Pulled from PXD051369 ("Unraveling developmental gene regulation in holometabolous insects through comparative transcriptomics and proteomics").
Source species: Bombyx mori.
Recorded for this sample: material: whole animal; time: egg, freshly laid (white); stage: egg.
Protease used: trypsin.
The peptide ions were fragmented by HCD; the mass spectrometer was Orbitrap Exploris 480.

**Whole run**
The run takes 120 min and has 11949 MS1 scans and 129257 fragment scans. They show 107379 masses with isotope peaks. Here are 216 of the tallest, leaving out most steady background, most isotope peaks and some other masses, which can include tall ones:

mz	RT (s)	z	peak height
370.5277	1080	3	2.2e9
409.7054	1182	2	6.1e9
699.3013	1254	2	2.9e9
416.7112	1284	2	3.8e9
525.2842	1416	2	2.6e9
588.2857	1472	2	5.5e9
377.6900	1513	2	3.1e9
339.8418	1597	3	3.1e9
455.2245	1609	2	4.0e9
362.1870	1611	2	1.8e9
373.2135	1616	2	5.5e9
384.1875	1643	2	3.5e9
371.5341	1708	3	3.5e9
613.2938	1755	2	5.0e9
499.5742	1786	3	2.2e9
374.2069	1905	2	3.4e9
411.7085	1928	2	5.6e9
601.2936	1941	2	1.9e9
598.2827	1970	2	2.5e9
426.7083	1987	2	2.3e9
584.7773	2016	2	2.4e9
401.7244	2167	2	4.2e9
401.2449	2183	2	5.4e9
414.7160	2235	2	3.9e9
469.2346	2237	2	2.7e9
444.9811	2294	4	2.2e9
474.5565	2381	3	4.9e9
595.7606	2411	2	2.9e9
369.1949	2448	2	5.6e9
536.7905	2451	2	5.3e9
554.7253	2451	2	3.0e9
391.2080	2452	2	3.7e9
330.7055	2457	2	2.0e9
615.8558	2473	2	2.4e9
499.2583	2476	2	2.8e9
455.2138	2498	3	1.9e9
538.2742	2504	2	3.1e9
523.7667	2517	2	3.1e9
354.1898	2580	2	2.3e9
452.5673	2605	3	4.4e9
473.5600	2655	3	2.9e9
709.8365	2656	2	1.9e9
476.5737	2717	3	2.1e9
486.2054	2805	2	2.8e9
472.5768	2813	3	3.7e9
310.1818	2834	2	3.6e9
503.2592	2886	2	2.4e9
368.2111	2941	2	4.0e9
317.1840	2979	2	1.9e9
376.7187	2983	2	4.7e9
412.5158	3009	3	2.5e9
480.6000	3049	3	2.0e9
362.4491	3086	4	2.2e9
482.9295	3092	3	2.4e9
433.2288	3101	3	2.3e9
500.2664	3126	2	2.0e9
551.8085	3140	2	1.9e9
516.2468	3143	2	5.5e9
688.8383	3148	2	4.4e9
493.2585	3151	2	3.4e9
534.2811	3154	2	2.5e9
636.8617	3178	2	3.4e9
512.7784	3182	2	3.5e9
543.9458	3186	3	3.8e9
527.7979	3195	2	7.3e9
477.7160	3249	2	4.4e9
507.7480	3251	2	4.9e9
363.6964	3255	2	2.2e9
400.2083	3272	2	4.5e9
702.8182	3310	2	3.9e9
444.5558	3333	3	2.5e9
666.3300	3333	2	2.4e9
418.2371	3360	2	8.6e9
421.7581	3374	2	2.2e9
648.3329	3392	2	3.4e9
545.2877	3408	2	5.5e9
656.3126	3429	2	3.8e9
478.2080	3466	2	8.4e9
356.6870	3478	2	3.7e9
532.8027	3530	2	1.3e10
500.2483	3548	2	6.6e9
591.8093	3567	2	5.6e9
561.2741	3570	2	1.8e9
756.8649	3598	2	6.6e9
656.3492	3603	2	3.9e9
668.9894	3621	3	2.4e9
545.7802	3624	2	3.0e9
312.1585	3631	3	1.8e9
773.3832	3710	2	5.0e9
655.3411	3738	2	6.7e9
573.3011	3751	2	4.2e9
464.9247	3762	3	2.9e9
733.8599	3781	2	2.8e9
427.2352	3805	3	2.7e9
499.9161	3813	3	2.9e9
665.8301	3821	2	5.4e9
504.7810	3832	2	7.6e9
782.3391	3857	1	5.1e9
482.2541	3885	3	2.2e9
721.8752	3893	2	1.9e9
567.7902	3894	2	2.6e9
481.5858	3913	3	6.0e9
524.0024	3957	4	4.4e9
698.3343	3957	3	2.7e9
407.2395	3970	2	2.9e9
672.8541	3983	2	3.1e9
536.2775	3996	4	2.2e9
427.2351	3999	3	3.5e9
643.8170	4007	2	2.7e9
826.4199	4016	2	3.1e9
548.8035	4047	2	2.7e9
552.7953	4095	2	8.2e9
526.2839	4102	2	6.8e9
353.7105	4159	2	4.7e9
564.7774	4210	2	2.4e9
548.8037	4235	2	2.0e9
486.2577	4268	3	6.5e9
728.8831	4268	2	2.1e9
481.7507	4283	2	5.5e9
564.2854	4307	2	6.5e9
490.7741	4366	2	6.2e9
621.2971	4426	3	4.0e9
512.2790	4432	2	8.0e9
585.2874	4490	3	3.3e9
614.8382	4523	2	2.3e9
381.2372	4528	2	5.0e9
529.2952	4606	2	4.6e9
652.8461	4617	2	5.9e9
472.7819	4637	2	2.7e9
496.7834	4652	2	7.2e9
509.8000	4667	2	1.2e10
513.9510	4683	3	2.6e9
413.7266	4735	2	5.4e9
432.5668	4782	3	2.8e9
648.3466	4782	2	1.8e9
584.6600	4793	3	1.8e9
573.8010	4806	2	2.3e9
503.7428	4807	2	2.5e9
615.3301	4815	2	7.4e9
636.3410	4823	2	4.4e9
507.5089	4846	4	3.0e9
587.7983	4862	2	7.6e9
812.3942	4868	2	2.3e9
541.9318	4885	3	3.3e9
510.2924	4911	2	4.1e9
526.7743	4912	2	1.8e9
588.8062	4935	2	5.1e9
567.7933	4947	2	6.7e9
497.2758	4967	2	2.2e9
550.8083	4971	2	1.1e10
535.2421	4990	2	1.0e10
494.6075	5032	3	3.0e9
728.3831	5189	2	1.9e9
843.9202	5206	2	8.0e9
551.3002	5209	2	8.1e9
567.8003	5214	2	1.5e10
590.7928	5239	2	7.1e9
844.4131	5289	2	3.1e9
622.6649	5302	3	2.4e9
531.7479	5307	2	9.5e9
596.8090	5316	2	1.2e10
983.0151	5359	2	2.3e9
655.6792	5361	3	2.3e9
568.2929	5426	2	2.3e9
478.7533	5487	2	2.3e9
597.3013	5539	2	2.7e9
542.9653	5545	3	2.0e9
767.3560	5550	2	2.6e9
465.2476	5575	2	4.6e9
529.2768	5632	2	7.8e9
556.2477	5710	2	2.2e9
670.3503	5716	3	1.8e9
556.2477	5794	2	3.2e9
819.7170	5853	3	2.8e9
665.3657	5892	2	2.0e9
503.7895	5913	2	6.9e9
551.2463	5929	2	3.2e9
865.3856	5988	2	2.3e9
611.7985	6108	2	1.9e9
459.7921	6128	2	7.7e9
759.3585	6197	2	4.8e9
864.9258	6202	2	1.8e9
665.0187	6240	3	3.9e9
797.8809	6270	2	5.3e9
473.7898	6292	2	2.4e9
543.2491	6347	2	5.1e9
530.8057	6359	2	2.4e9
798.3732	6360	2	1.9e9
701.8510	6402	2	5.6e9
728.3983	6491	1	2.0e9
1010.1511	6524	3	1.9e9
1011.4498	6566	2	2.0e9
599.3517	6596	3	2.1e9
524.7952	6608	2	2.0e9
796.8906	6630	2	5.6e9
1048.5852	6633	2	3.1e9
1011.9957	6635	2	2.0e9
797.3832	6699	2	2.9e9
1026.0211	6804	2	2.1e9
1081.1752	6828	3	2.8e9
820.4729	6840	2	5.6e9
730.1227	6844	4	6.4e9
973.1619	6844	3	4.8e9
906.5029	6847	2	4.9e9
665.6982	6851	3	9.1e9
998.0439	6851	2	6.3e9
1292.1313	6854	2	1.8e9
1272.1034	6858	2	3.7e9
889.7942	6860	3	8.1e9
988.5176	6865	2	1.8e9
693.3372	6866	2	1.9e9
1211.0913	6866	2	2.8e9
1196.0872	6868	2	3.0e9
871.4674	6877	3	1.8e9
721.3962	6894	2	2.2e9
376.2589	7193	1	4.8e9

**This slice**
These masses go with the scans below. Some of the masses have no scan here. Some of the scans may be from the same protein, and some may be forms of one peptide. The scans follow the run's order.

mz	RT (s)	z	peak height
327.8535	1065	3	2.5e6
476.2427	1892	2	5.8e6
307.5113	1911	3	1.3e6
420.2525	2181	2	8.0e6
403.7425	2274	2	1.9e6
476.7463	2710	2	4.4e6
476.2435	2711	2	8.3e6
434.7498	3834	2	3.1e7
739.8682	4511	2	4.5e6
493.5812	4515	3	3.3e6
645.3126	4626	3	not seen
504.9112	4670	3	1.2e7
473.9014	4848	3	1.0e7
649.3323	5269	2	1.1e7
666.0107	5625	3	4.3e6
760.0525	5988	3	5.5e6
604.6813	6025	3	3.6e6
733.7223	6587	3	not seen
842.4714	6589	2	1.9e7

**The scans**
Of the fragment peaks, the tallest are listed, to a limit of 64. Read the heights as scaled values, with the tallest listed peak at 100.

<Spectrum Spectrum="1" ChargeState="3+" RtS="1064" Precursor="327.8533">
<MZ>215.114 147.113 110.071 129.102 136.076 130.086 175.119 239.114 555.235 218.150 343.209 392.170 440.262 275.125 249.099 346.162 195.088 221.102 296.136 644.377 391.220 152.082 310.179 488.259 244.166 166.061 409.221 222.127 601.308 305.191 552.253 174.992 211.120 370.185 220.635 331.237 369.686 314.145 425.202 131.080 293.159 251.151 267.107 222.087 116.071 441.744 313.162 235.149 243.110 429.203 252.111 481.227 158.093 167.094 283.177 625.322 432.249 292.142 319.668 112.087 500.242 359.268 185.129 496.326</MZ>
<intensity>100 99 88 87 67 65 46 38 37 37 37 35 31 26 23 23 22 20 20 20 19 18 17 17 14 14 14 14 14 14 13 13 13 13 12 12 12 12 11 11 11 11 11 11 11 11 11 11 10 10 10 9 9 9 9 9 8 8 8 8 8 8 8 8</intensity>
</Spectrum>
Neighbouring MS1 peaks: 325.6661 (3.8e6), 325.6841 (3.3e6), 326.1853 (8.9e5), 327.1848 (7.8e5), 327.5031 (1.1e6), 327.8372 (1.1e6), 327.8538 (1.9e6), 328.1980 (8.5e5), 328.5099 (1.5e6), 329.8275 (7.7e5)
Explained peaks: 110.071 -> imm(H); 129.102 -> y1-18; 130.086 -> y1-17; 147.113 -> y1; 218.150 -> y2; 314.145 -> internal NQA; 331.237 -> y3; 391.220 -> y7^2; 409.221 -> b8-18^2; 441.744 -> y8^2; 644.377 -> y6
Peptide candidates:
1) VTHNQALAK [confident, 99%]

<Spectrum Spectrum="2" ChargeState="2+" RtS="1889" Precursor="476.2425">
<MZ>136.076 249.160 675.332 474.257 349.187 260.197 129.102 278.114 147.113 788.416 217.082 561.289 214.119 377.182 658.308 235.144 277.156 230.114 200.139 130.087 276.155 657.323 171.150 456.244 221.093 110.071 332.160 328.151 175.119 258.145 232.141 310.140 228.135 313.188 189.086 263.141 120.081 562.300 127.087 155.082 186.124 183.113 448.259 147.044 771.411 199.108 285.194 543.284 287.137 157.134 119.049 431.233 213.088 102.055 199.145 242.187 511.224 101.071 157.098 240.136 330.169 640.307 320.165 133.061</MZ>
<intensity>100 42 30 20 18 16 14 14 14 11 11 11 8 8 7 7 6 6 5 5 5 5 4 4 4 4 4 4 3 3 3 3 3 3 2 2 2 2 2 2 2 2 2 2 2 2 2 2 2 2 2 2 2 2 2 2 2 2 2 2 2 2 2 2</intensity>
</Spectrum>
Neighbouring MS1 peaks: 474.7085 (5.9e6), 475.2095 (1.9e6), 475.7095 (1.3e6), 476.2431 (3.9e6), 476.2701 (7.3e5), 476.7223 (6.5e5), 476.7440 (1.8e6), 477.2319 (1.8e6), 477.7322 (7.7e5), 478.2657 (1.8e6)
Explained peaks: 102.055 -> imm(E); 129.102 -> y1-18; 130.087 -> y1-17; 136.076 -> imm(Y); 147.113 -> y1; 199.108 -> internal PT; 200.139 -> internal LN-28; 228.135 -> internal LN; 249.160 -> a2; 258.145 -> y2-18; 276.155 -> y2; 277.156 -> b2; 310.140 -> internal PTE-18; 328.151 -> internal PTE; 456.244 -> y4-18; 474.257 -> y4; 543.284 -> y5-18; 561.289 -> y5; 657.323 -> y6-18; 675.332 -> y6; 788.416 -> y7
Peptide candidates:
1) YLNSPTEK [confident, 99%]

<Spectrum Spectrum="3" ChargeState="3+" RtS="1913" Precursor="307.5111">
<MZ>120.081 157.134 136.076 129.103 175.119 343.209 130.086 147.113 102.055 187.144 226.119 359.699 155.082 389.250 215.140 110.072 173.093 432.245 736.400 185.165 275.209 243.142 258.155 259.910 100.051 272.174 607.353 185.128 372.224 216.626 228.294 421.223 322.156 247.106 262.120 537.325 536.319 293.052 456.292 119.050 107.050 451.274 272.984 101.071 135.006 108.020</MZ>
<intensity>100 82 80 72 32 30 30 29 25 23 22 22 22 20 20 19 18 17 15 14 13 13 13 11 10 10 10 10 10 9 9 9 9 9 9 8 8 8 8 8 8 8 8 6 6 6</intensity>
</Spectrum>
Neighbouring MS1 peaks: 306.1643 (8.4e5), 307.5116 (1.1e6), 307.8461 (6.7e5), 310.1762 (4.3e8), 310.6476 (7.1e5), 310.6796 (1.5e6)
Explained peaks: 102.055 -> imm(E); 120.081 -> imm(F); 129.103 -> y1-18; 130.086 -> y1-17; 147.113 -> y1; 157.134 -> a2; 185.128 -> b2; 275.209 -> y2; 359.699 -> y6-18^2; 372.224 -> y3-17; 389.250 -> y3; 536.319 -> y4; 607.353 -> y5; 736.400 -> y6
Peptide candidates:
1) AIEAFNKK [confident, 99%]

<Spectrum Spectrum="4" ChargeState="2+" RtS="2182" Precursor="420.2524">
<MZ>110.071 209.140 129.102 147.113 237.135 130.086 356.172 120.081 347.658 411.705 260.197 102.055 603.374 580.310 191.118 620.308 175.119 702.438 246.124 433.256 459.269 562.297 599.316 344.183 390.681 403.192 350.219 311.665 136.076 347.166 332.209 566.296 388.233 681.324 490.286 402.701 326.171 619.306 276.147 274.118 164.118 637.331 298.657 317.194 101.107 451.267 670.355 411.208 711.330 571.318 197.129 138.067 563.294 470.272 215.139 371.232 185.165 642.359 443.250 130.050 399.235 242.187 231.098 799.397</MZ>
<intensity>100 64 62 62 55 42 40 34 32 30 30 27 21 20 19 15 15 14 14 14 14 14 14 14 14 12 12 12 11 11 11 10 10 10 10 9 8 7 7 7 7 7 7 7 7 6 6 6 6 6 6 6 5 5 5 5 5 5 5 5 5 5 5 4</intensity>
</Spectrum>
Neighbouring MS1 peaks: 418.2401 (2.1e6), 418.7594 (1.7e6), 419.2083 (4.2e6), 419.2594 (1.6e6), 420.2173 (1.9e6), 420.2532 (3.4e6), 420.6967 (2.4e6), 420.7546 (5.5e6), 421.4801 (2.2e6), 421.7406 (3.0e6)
Explained peaks: 101.107 -> imm(K); 102.055 -> imm(E); 110.071 -> imm(H); 129.102 -> y1-18; 130.086 -> y1-17; 147.113 -> y1; 197.129 -> internal IT-18; 209.140 -> a2; 215.139 -> internal IT; 231.098 -> internal TE; 237.135 -> b2; 242.187 -> y2-18; 260.197 -> y2; 326.171 -> internal ITE-18; 332.209 -> b3-18; 344.183 -> internal ITE; 350.219 -> b3; 371.232 -> y3-18; 433.256 -> b4-18; 443.250 -> internal VITE; 451.267 -> b4; 490.286 -> y4; 562.297 -> b5-18; 580.310 -> b5; 603.374 -> y5; 702.438 -> y6
Peptide candidates:
1) HVITELK [confident, 99%]

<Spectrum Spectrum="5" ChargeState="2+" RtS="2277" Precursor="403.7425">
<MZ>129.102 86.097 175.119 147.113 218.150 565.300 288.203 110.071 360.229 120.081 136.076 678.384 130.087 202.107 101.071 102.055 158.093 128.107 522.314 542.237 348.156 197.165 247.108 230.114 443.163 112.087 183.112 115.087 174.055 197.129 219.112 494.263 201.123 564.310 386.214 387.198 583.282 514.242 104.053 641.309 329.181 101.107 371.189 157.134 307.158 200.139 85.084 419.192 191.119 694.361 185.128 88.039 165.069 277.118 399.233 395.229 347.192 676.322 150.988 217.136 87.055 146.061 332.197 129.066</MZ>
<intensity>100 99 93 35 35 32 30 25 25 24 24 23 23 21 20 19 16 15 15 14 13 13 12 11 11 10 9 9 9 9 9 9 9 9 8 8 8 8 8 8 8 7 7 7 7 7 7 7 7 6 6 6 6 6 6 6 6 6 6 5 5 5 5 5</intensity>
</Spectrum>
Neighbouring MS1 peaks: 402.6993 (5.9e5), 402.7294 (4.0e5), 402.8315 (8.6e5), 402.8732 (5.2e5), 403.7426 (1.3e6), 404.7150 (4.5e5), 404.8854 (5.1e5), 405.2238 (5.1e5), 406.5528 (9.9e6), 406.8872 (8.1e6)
Explained peaks: 86.097 -> imm(L/I); 101.107 -> a1; 102.055 -> imm(E); 120.081 -> imm(F); 129.102 -> y1-18; 130.087 -> y1-17; 147.113 -> y1; 200.139 -> y2-18; 201.123 -> y2-17; 218.150 -> y2; 329.181 -> y3-18; 332.197 -> internal LAF; 347.192 -> y3; 348.156 -> internal AFE; 395.229 -> precursor-17^2; 419.192 -> internal AFEA; 494.263 -> y4; 565.300 -> y5; 678.384 -> y6
Peptide candidates:
1) KLAFEAK [confident, 99%]

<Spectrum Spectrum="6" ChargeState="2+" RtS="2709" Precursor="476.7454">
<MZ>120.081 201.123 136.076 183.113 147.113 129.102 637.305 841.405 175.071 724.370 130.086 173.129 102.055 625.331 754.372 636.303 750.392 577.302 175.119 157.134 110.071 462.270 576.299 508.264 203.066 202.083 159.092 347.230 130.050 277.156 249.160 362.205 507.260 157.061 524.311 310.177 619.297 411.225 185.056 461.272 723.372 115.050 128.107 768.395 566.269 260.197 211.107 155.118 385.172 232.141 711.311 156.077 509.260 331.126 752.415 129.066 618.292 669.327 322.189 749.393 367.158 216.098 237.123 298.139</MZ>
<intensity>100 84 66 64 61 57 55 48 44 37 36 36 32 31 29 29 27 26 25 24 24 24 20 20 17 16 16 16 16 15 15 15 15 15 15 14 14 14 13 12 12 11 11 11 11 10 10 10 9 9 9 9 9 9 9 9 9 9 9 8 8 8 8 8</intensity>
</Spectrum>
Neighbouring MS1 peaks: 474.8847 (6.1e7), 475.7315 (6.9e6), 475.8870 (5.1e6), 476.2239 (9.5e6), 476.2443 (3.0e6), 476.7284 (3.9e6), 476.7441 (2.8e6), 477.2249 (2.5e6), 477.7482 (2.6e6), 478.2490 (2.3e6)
Explained peaks: 102.055 -> a1; 120.081 -> imm(F); 129.102 -> y1-18; 130.086 -> y1-17; 147.113 -> y1; 201.123 -> a2; 211.107 -> b2-18; 331.126 -> internal DNT; 347.230 -> y3; 461.272 -> y4; 576.299 -> y5; 577.302 -> y5 isotope; 723.372 -> y6; 724.370 -> y6 isotope
Peptide candidates:
1) EVFDNTVK isolated at M+1 [fairly confident, 90%]

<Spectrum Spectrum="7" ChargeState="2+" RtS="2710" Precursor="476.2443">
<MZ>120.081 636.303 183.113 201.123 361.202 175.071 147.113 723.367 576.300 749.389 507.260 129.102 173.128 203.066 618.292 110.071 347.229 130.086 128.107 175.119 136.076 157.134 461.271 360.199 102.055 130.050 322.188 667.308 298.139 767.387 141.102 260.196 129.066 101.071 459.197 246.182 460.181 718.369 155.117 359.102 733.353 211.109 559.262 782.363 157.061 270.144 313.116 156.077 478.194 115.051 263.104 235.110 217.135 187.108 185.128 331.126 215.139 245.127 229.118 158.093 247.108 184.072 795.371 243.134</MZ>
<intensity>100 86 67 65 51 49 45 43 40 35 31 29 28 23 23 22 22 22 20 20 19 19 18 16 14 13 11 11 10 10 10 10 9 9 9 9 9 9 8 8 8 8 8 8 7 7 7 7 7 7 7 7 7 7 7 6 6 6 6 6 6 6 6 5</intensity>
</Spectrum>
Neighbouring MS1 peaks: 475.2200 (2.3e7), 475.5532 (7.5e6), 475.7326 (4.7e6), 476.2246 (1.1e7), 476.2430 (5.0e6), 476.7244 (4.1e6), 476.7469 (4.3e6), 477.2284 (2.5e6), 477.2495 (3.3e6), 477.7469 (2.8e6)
Explained peaks: 102.055 -> a1; 120.081 -> imm(F); 129.102 -> y1-18; 130.086 -> y1-17; 147.113 -> y1; 201.123 -> a2; 211.109 -> b2-18; 229.118 -> b2; 246.182 -> y2; 313.116 -> internal DNT-18; 331.126 -> internal DNT; 347.229 -> y3; 461.271 -> y4; 478.194 -> internal FDNT; 576.300 -> y5; 723.367 -> y6
Peptide candidates:
1) EVFDNTVK [confident, 99%]

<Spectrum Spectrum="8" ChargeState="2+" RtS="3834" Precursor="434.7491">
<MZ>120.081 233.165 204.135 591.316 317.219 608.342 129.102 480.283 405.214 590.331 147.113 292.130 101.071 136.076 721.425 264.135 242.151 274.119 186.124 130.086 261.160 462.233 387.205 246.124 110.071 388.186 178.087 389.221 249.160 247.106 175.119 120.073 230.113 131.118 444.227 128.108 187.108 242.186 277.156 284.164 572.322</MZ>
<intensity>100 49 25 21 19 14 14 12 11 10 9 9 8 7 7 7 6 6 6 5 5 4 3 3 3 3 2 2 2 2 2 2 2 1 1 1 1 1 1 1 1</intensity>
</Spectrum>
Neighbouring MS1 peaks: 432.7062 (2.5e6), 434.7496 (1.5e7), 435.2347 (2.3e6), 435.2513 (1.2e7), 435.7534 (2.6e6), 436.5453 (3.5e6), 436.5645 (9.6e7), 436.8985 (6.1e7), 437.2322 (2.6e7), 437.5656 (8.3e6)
Explained peaks: 101.071 -> imm(Q); 120.081 -> imm(F); 129.102 -> y1-18; 130.086 -> y1-17; 136.076 -> imm(Y); 147.113 -> y1; 186.124 -> y2-18; 187.108 -> y2-17; 204.135 -> y2; 233.165 -> a2; 242.151 -> internal IQ; 249.160 -> internal YL-28; 261.160 -> b2; 264.135 -> internal QY-28; 277.156 -> internal YL; 292.130 -> internal QY; 317.219 -> y3; 389.221 -> b3; 405.214 -> internal IQY; 462.233 -> internal QYLG; 480.283 -> y4; 591.316 -> y5-17; 608.342 -> y5; 721.425 -> y6
Peptide candidates:
1) FIQYLGK [confident, 99%]

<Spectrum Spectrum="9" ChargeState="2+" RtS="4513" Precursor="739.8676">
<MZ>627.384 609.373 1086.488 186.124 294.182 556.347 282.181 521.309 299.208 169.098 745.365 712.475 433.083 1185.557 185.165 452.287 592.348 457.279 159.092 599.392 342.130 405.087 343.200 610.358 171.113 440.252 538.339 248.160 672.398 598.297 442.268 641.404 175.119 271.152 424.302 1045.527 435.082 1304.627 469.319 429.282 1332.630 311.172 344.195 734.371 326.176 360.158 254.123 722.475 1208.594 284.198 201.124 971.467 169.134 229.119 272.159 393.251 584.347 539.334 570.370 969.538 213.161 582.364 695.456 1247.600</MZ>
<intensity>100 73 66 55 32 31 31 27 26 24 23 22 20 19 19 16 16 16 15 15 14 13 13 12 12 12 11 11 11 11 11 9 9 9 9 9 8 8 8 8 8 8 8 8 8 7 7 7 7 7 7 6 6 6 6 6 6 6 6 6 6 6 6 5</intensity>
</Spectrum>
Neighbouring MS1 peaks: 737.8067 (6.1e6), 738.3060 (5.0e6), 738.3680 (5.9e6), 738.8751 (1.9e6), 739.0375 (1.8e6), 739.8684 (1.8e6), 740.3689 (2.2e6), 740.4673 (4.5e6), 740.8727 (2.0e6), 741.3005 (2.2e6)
Explained peaks: 254.123 -> b2-17; 271.152 -> b2; 294.182 -> y2; 393.251 -> y3; 598.297 -> b5; 734.371 -> y6; 745.365 -> b6; 971.467 -> b8; 1086.488 -> b9; 1185.557 -> b10; 1208.594 -> y10; 1304.627 -> a11; 1332.630 -> b11
Peptide candidates:
1) NRPTEFPEDVFK [confident, 99%]

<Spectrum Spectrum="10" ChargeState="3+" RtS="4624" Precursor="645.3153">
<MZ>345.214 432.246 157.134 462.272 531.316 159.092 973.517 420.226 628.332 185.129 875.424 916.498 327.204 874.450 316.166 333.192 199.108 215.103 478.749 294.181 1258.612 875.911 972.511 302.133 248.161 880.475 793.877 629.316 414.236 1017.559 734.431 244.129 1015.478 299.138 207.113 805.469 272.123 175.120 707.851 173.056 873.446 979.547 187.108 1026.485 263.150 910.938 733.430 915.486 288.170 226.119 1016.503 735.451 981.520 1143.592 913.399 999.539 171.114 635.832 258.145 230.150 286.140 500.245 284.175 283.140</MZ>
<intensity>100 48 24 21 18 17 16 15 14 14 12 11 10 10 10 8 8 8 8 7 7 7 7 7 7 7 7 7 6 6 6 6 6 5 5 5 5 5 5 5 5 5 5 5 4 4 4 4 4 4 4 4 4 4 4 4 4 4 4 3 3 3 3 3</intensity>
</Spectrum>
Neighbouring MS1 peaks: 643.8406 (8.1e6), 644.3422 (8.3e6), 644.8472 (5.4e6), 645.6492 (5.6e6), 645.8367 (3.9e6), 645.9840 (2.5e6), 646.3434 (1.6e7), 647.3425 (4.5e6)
Explained peaks: 157.134 -> a2; 159.092 -> imm(W); 185.129 -> b2; 272.123 -> internal DGV; 316.166 -> y2-17; 333.192 -> y2; 420.226 -> y3; 707.851 -> y12^2; 793.877 -> y14^2; 875.424 -> y15^2; 910.938 -> y16^2; 1015.478 -> y8; 1143.592 -> y9; 1258.612 -> y10
Peptide candidates:
1) IAYGDGVDKHTELDSWK [leaning, 75%]

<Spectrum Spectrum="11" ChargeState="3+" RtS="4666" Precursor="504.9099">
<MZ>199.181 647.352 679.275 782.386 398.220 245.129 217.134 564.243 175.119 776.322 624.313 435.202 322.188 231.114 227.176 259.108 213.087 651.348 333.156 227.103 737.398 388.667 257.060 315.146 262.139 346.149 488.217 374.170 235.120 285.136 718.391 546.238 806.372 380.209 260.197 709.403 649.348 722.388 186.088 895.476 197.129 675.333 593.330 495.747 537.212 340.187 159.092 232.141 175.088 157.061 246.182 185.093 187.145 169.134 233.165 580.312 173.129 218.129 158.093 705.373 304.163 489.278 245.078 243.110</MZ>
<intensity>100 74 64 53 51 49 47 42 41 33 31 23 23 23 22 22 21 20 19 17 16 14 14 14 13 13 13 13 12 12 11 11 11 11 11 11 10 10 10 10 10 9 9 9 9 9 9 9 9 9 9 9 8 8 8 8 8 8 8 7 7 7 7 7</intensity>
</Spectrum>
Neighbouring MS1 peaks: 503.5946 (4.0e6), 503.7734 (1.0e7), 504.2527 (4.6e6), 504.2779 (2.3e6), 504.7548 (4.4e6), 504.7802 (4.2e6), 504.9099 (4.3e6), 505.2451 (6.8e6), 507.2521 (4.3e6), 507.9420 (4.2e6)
Explained peaks: 158.093 -> y1-17; 175.119 -> y1; 233.165 -> a2; 304.163 -> y2; 340.187 -> internal PEL; 380.209 -> b3-18; 388.667 -> y6^2; 398.220 -> b3; 435.202 -> y3; 546.238 -> y4-18; 564.243 -> y4; 624.313 -> b5; 679.275 -> y5; 709.403 -> a6; 737.398 -> b6; 776.322 -> y6
Peptide candidates:
1) LFHPELPDEMER [confident, 99%]

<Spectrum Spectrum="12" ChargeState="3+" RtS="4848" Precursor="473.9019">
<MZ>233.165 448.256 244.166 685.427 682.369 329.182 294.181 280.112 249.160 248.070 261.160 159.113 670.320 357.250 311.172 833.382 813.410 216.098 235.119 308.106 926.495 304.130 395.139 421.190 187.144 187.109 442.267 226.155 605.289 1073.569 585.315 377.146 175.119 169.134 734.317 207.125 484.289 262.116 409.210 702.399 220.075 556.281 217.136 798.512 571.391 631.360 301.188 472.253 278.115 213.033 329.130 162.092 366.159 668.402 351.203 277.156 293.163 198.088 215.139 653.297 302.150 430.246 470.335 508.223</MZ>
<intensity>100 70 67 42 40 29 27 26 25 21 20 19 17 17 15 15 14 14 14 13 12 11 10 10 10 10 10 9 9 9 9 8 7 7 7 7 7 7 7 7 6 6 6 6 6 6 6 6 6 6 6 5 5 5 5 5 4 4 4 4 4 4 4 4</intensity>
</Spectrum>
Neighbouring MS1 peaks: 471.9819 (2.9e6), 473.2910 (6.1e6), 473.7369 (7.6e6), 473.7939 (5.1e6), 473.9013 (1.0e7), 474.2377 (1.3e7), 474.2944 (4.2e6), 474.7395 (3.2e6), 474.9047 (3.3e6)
Explained peaks: 159.113 -> a2; 187.109 -> b2; 277.156 -> y2-17; 293.163 -> y5^2; 294.181 -> y2; 302.150 -> internal PGF; 329.130 -> b3-18; 351.203 -> y3; 366.159 -> internal MPH; 395.139 -> internal SC(+57.02)F; 421.190 -> internal C(+57.02)FL; 430.246 -> y4-18; 448.256 -> y4; 508.223 -> internal SC(+57.02)FL; 585.315 -> y5; 682.369 -> y6; 813.410 -> y7; 926.495 -> y8; 1073.569 -> y9
Peptide candidates:
1) VSC(+57.02)FLMPHPGFK [confident, 99%]
Another precursor seems to contribute: FINTILPK [z=2] - 244.166 -> y2; 261.160 -> b2; 357.250 -> y3; 470.335 -> y4; 685.427 -> y6; 798.512 -> y7

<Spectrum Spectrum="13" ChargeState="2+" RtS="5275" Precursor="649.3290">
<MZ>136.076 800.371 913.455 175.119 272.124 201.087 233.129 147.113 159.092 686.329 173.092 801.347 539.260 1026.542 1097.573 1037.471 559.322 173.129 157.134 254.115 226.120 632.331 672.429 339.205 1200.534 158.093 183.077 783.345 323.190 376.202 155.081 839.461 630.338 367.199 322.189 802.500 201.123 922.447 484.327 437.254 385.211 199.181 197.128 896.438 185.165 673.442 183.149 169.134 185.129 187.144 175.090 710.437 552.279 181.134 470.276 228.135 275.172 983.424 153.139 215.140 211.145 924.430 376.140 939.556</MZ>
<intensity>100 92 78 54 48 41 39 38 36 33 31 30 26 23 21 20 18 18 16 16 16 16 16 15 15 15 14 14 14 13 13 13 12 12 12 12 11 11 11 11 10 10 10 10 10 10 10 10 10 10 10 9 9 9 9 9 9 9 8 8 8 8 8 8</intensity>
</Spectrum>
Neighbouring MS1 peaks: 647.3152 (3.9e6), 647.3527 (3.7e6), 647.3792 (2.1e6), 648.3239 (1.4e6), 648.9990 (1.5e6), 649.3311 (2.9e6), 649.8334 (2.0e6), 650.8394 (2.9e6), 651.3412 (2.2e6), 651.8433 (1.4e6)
Explained peaks: 136.076 -> imm(Y); 157.134 -> internal AL-28; 158.093 -> y1-17; 173.092 -> a2; 175.119 -> y1; 183.077 -> b2-18; 185.129 -> internal AL; 201.087 -> b2; 228.135 -> internal LN; 254.115 -> b3-18; 272.124 -> b3; 367.199 -> b4-18; 385.211 -> b4; 539.260 -> y4; 686.329 -> y5; 783.345 -> y6-17; 800.371 -> y6; 896.438 -> y7-17; 913.455 -> y7; 1026.542 -> y8; 1097.573 -> y9
Peptide candidates:
1) EAALLNFYSNR [confident, 99%]

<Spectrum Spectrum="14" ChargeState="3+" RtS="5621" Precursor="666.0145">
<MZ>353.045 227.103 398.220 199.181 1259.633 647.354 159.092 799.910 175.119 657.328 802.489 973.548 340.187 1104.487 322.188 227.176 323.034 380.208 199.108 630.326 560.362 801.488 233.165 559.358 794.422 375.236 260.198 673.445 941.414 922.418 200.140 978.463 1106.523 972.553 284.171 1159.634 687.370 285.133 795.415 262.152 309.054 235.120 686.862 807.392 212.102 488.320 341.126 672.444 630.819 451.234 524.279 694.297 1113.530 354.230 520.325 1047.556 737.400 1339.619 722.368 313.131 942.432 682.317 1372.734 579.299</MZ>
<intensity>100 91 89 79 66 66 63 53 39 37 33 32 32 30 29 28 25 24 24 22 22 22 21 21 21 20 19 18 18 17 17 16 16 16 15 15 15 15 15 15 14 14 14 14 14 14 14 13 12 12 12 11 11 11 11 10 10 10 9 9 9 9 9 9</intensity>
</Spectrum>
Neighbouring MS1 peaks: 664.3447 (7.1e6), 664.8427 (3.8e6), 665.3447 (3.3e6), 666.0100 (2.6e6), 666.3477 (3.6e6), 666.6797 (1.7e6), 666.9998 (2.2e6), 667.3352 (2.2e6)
Against scan 11, the neutral mass is about 483.31 Da heavier. Recurring here: scan 11's b3 and b6. Moved by the same mass, divided by the ion's charge: that scan's y4 to 1047.556 (y8 here), y6 to 1259.633 (y10 here), y6^2 to 630.326 (y10^2 here).
Explained peaks: 233.165 -> a2; 260.198 -> y2; 340.187 -> internal PEL; 380.208 -> b3-18; 398.220 -> b3; 524.279 -> y8^2; 579.299 -> y14^3; 630.326 -> y10^2; 686.862 -> y11^2; 687.370 -> y11^2 isotope; 737.400 -> b6; 799.910 -> y13^2; 1047.556 -> y8; 1259.633 -> y10
Peptide candidates:
1) LFHPELPDEMEREILK [fairly confident, 90%]

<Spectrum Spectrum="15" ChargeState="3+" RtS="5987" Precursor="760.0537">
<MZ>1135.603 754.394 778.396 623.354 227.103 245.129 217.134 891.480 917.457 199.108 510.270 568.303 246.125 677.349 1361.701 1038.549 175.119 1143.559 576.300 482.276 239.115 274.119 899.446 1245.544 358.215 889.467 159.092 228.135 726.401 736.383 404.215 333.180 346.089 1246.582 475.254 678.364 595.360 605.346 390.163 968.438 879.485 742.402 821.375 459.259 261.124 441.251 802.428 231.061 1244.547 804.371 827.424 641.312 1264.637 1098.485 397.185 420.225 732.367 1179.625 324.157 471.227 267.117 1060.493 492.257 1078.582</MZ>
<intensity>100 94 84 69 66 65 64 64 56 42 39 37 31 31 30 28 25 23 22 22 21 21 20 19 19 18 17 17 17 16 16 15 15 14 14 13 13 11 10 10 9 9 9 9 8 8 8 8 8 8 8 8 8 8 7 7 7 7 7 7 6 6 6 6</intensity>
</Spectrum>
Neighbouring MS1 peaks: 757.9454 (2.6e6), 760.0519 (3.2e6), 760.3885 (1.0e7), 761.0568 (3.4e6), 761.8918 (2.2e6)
Explained peaks: 199.108 -> internal PE-28; 217.134 -> internal PF-28; 227.103 -> internal PE; 239.115 -> b2; 245.129 -> internal PF; 261.124 -> internal YP; 324.157 -> internal PEP; 333.180 -> y3; 358.215 -> internal ILM; 397.185 -> b4; 404.215 -> y4; 459.259 -> internal PFIT; 471.227 -> internal PEPF; 475.254 -> y5; 482.276 -> a5; 492.257 -> b5-18; 510.270 -> b5; 568.303 -> y11^2; 576.300 -> y6; 595.360 -> a6; 605.346 -> b6-18; 623.354 -> b6; 677.349 -> y7; 726.401 -> a7; 736.383 -> b7-18; 754.394 -> b7; 778.396 -> y8; 889.467 -> a8; 891.480 -> y9; 899.446 -> b8-18; 917.457 -> b8; 1038.549 -> y10; 1135.603 -> y11; 1143.559 -> b10; 1264.637 -> y12; 1361.701 -> y13
Peptide candidates:
1) HTTGILMYPEPFITTTAAGEK [confident, 99%]

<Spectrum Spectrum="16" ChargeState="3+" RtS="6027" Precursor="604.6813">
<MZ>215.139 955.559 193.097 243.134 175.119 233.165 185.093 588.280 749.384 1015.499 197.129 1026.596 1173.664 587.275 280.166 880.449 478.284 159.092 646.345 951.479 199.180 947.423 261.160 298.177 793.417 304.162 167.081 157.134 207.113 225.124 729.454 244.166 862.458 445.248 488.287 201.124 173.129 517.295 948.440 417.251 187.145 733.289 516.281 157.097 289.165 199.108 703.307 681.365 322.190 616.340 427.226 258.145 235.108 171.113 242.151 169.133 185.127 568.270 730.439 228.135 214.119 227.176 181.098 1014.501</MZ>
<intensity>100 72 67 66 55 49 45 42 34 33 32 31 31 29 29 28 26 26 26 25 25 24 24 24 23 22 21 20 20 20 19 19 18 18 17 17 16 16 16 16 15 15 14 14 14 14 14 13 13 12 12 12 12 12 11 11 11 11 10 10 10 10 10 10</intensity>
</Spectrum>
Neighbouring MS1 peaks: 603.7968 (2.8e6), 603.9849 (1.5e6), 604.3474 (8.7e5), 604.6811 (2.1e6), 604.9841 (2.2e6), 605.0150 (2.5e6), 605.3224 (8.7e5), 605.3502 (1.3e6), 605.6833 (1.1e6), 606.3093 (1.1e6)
Explained peaks: 215.139 -> a2; 225.124 -> b2-18; 243.134 -> b2; 280.166 -> internal PSI-18; 298.177 -> internal PSI; 445.248 -> internal PSIF; 478.284 -> y8^2; 516.281 -> internal PSIFA; 568.270 -> internal PENLN; 955.559 -> y8; 1026.596 -> y9; 1173.664 -> y10
Peptide candidates:
1) ELVPSIFAPENLNIKK [fairly confident, 90%]
Another precursor seems to contribute: IKDFSSALASFEELQK [z=3] - 517.295 -> y4; 646.345 -> y5; 749.384 -> b7; 951.479 -> y8

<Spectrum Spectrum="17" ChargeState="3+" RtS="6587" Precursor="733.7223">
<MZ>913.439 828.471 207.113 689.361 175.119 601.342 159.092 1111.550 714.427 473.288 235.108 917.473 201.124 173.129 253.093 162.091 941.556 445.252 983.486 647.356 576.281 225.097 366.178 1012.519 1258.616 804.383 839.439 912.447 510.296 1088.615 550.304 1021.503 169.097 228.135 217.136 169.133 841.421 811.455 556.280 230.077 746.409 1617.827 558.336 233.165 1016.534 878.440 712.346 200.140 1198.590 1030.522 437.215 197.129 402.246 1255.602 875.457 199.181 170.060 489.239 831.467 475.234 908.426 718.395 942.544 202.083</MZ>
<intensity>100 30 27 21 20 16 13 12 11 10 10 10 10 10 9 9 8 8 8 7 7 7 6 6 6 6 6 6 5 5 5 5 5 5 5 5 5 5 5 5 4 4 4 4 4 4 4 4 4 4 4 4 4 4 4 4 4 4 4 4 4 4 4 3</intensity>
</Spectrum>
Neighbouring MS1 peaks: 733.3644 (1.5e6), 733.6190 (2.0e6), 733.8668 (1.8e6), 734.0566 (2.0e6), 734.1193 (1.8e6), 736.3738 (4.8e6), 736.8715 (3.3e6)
Explained peaks: 173.129 -> a2; 175.119 -> y1; 201.124 -> b2; 402.246 -> y3; 445.252 -> b4; 473.288 -> y4; 556.280 -> b10^2; 601.342 -> y5; 714.427 -> y6; 811.455 -> y7-17; 828.471 -> y7; 841.421 -> b7; 912.447 -> b8; 941.556 -> y8; 983.486 -> b9; 1088.615 -> y9; 1111.550 -> b10; 1258.616 -> b11
Peptide candidates:
1) LSLMQHMAAQFINLQAINR [confident, 99%]

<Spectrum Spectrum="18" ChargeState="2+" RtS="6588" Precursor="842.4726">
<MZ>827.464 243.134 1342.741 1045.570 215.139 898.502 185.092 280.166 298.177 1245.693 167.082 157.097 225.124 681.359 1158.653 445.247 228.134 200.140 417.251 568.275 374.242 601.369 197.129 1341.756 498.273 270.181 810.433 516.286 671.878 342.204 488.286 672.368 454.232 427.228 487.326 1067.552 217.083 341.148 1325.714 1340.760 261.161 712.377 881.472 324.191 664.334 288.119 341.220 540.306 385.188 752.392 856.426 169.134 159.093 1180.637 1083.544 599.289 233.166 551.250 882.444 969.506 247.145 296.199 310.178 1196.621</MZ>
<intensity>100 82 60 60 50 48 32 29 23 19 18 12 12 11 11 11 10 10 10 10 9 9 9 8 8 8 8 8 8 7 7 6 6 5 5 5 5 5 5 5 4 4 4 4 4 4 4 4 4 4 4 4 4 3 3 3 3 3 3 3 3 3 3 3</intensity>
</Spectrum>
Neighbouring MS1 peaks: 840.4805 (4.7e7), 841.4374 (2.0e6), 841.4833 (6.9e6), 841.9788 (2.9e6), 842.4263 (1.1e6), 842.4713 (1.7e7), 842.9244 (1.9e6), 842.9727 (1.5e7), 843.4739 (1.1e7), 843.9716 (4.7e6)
Compared with scan 16, this peptide measures about 128.09 Da lighter. Shared peaks include scan 16's b2. Moved by the same mass: that scan's y8 to 827.464 (y7 here), y9 to 898.502 (y8 here), y10 to 1045.570 (y9 here).
Explained peaks: 157.097 -> internal PS-28; 167.082 -> internal PS-18; 169.134 -> internal VP-28; 185.092 -> internal PS; 197.129 -> internal VP; 200.140 -> internal NL-28; 215.139 -> a2; 225.124 -> b2-18; 228.134 -> internal NL; 233.166 -> internal IF-28; 243.134 -> b2; 261.161 -> internal IF; 280.166 -> internal PSI-18; 298.177 -> internal PSI; 324.191 -> b3-18; 341.148 -> internal PEN; 341.220 -> internal LNI; 342.204 -> b3; 374.242 -> y3; 445.247 -> internal PSIF; 454.232 -> internal PENL; 487.326 -> y4; 516.286 -> internal PSIFA; 568.275 -> internal PENLN; 601.369 -> y5; 671.878 -> y12^2; 681.359 -> internal PENLNI; 810.433 -> y7-17; 827.464 -> y7; 881.472 -> y8-17; 898.502 -> y8; 1045.570 -> y9; 1158.653 -> y10; 1245.693 -> y11; 1325.714 -> y12-17; 1342.741 -> y12
Peptide candidates:
1) ELVPSIFAPENLNIK [confident, 99%]

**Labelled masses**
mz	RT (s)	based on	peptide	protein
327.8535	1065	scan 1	VTHNQALAK	GB1/RHD3-type G domain-containing protein (A0A8R2ANI8)
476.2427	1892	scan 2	YLNSPTEK	GB1/RHD3-type G domain-containing protein (A0A8R2ANI8)
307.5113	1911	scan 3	AIEAFNKK	GB1/RHD3-type G domain-containing protein (A0A8R2ANI8)
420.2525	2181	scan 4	HVITELK	GB1/RHD3-type G domain-containing protein (A0A8R2ANI8)
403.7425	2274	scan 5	KLAFEAK	GB1/RHD3-type G domain-containing protein (A0A8R2ANI8)
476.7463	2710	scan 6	EVFDNTVK isolated at M+1	GB1/RHD3-type G domain-containing protein (A0A8R2ANI8)
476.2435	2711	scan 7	EVFDNTVK	GB1/RHD3-type G domain-containing protein (A0A8R2ANI8)
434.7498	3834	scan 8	FIQYLGK	GB1/RHD3-type G domain-containing protein (A0A8R2ANI8)
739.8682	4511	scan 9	NRPTEFPEDVFK	GB1/RHD3-type G domain-containing protein (A0A8R2ANI8)
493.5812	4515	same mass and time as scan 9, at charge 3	NRPTEFPEDVFK	GB1/RHD3-type G domain-containing protein (A0A8R2ANI8)
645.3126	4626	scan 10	IAYGDGVDKHTELDSWK (uncertain)	-
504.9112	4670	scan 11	LFHPELPDEMER	GB1/RHD3-type G domain-containing protein (A0A8R2ANI8)
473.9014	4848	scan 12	VSC(+57.02)FLMPHPGFK	GB1/RHD3-type G domain-containing protein (A0A8R2ANI8)
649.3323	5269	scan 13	EAALLNFYSNR	GB1/RHD3-type G domain-containing protein (A0A8R2ANI8)
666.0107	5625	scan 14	LFHPELPDEMEREILK	GB1/RHD3-type G domain-containing protein (A0A8R2ANI8)
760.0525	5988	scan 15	HTTGILMYPEPFITTTAAGEK	GB1/RHD3-type G domain-containing protein (A0A8R2ANI8)
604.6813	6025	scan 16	ELVPSIFAPENLNIKK	GB1/RHD3-type G domain-containing protein (A0A8R2ANI8)
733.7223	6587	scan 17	LSLMQHMAAQFINLQAINR	GB1/RHD3-type G domain-containing protein (A0A8R2ANI8)
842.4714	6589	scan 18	ELVPSIFAPENLNIK	GB1/RHD3-type G domain-containing protein (A0A8R2ANI8)

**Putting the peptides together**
- Scans 1, 2, 3, 4, 5, 6, 7, 8, 9, 11, 12, 13, 14, 15, 16, 17 and 18: 16 peptides of GB1/RHD3-type G domain-containing protein (101737960, A0A8R2ANI8). These scans cover residues 62-69, 96-116, 241-252, 275-290, 365-381, 418-432, 480-486, 501-507, 549-579, 627-642 and 709-719 of its 745 residues.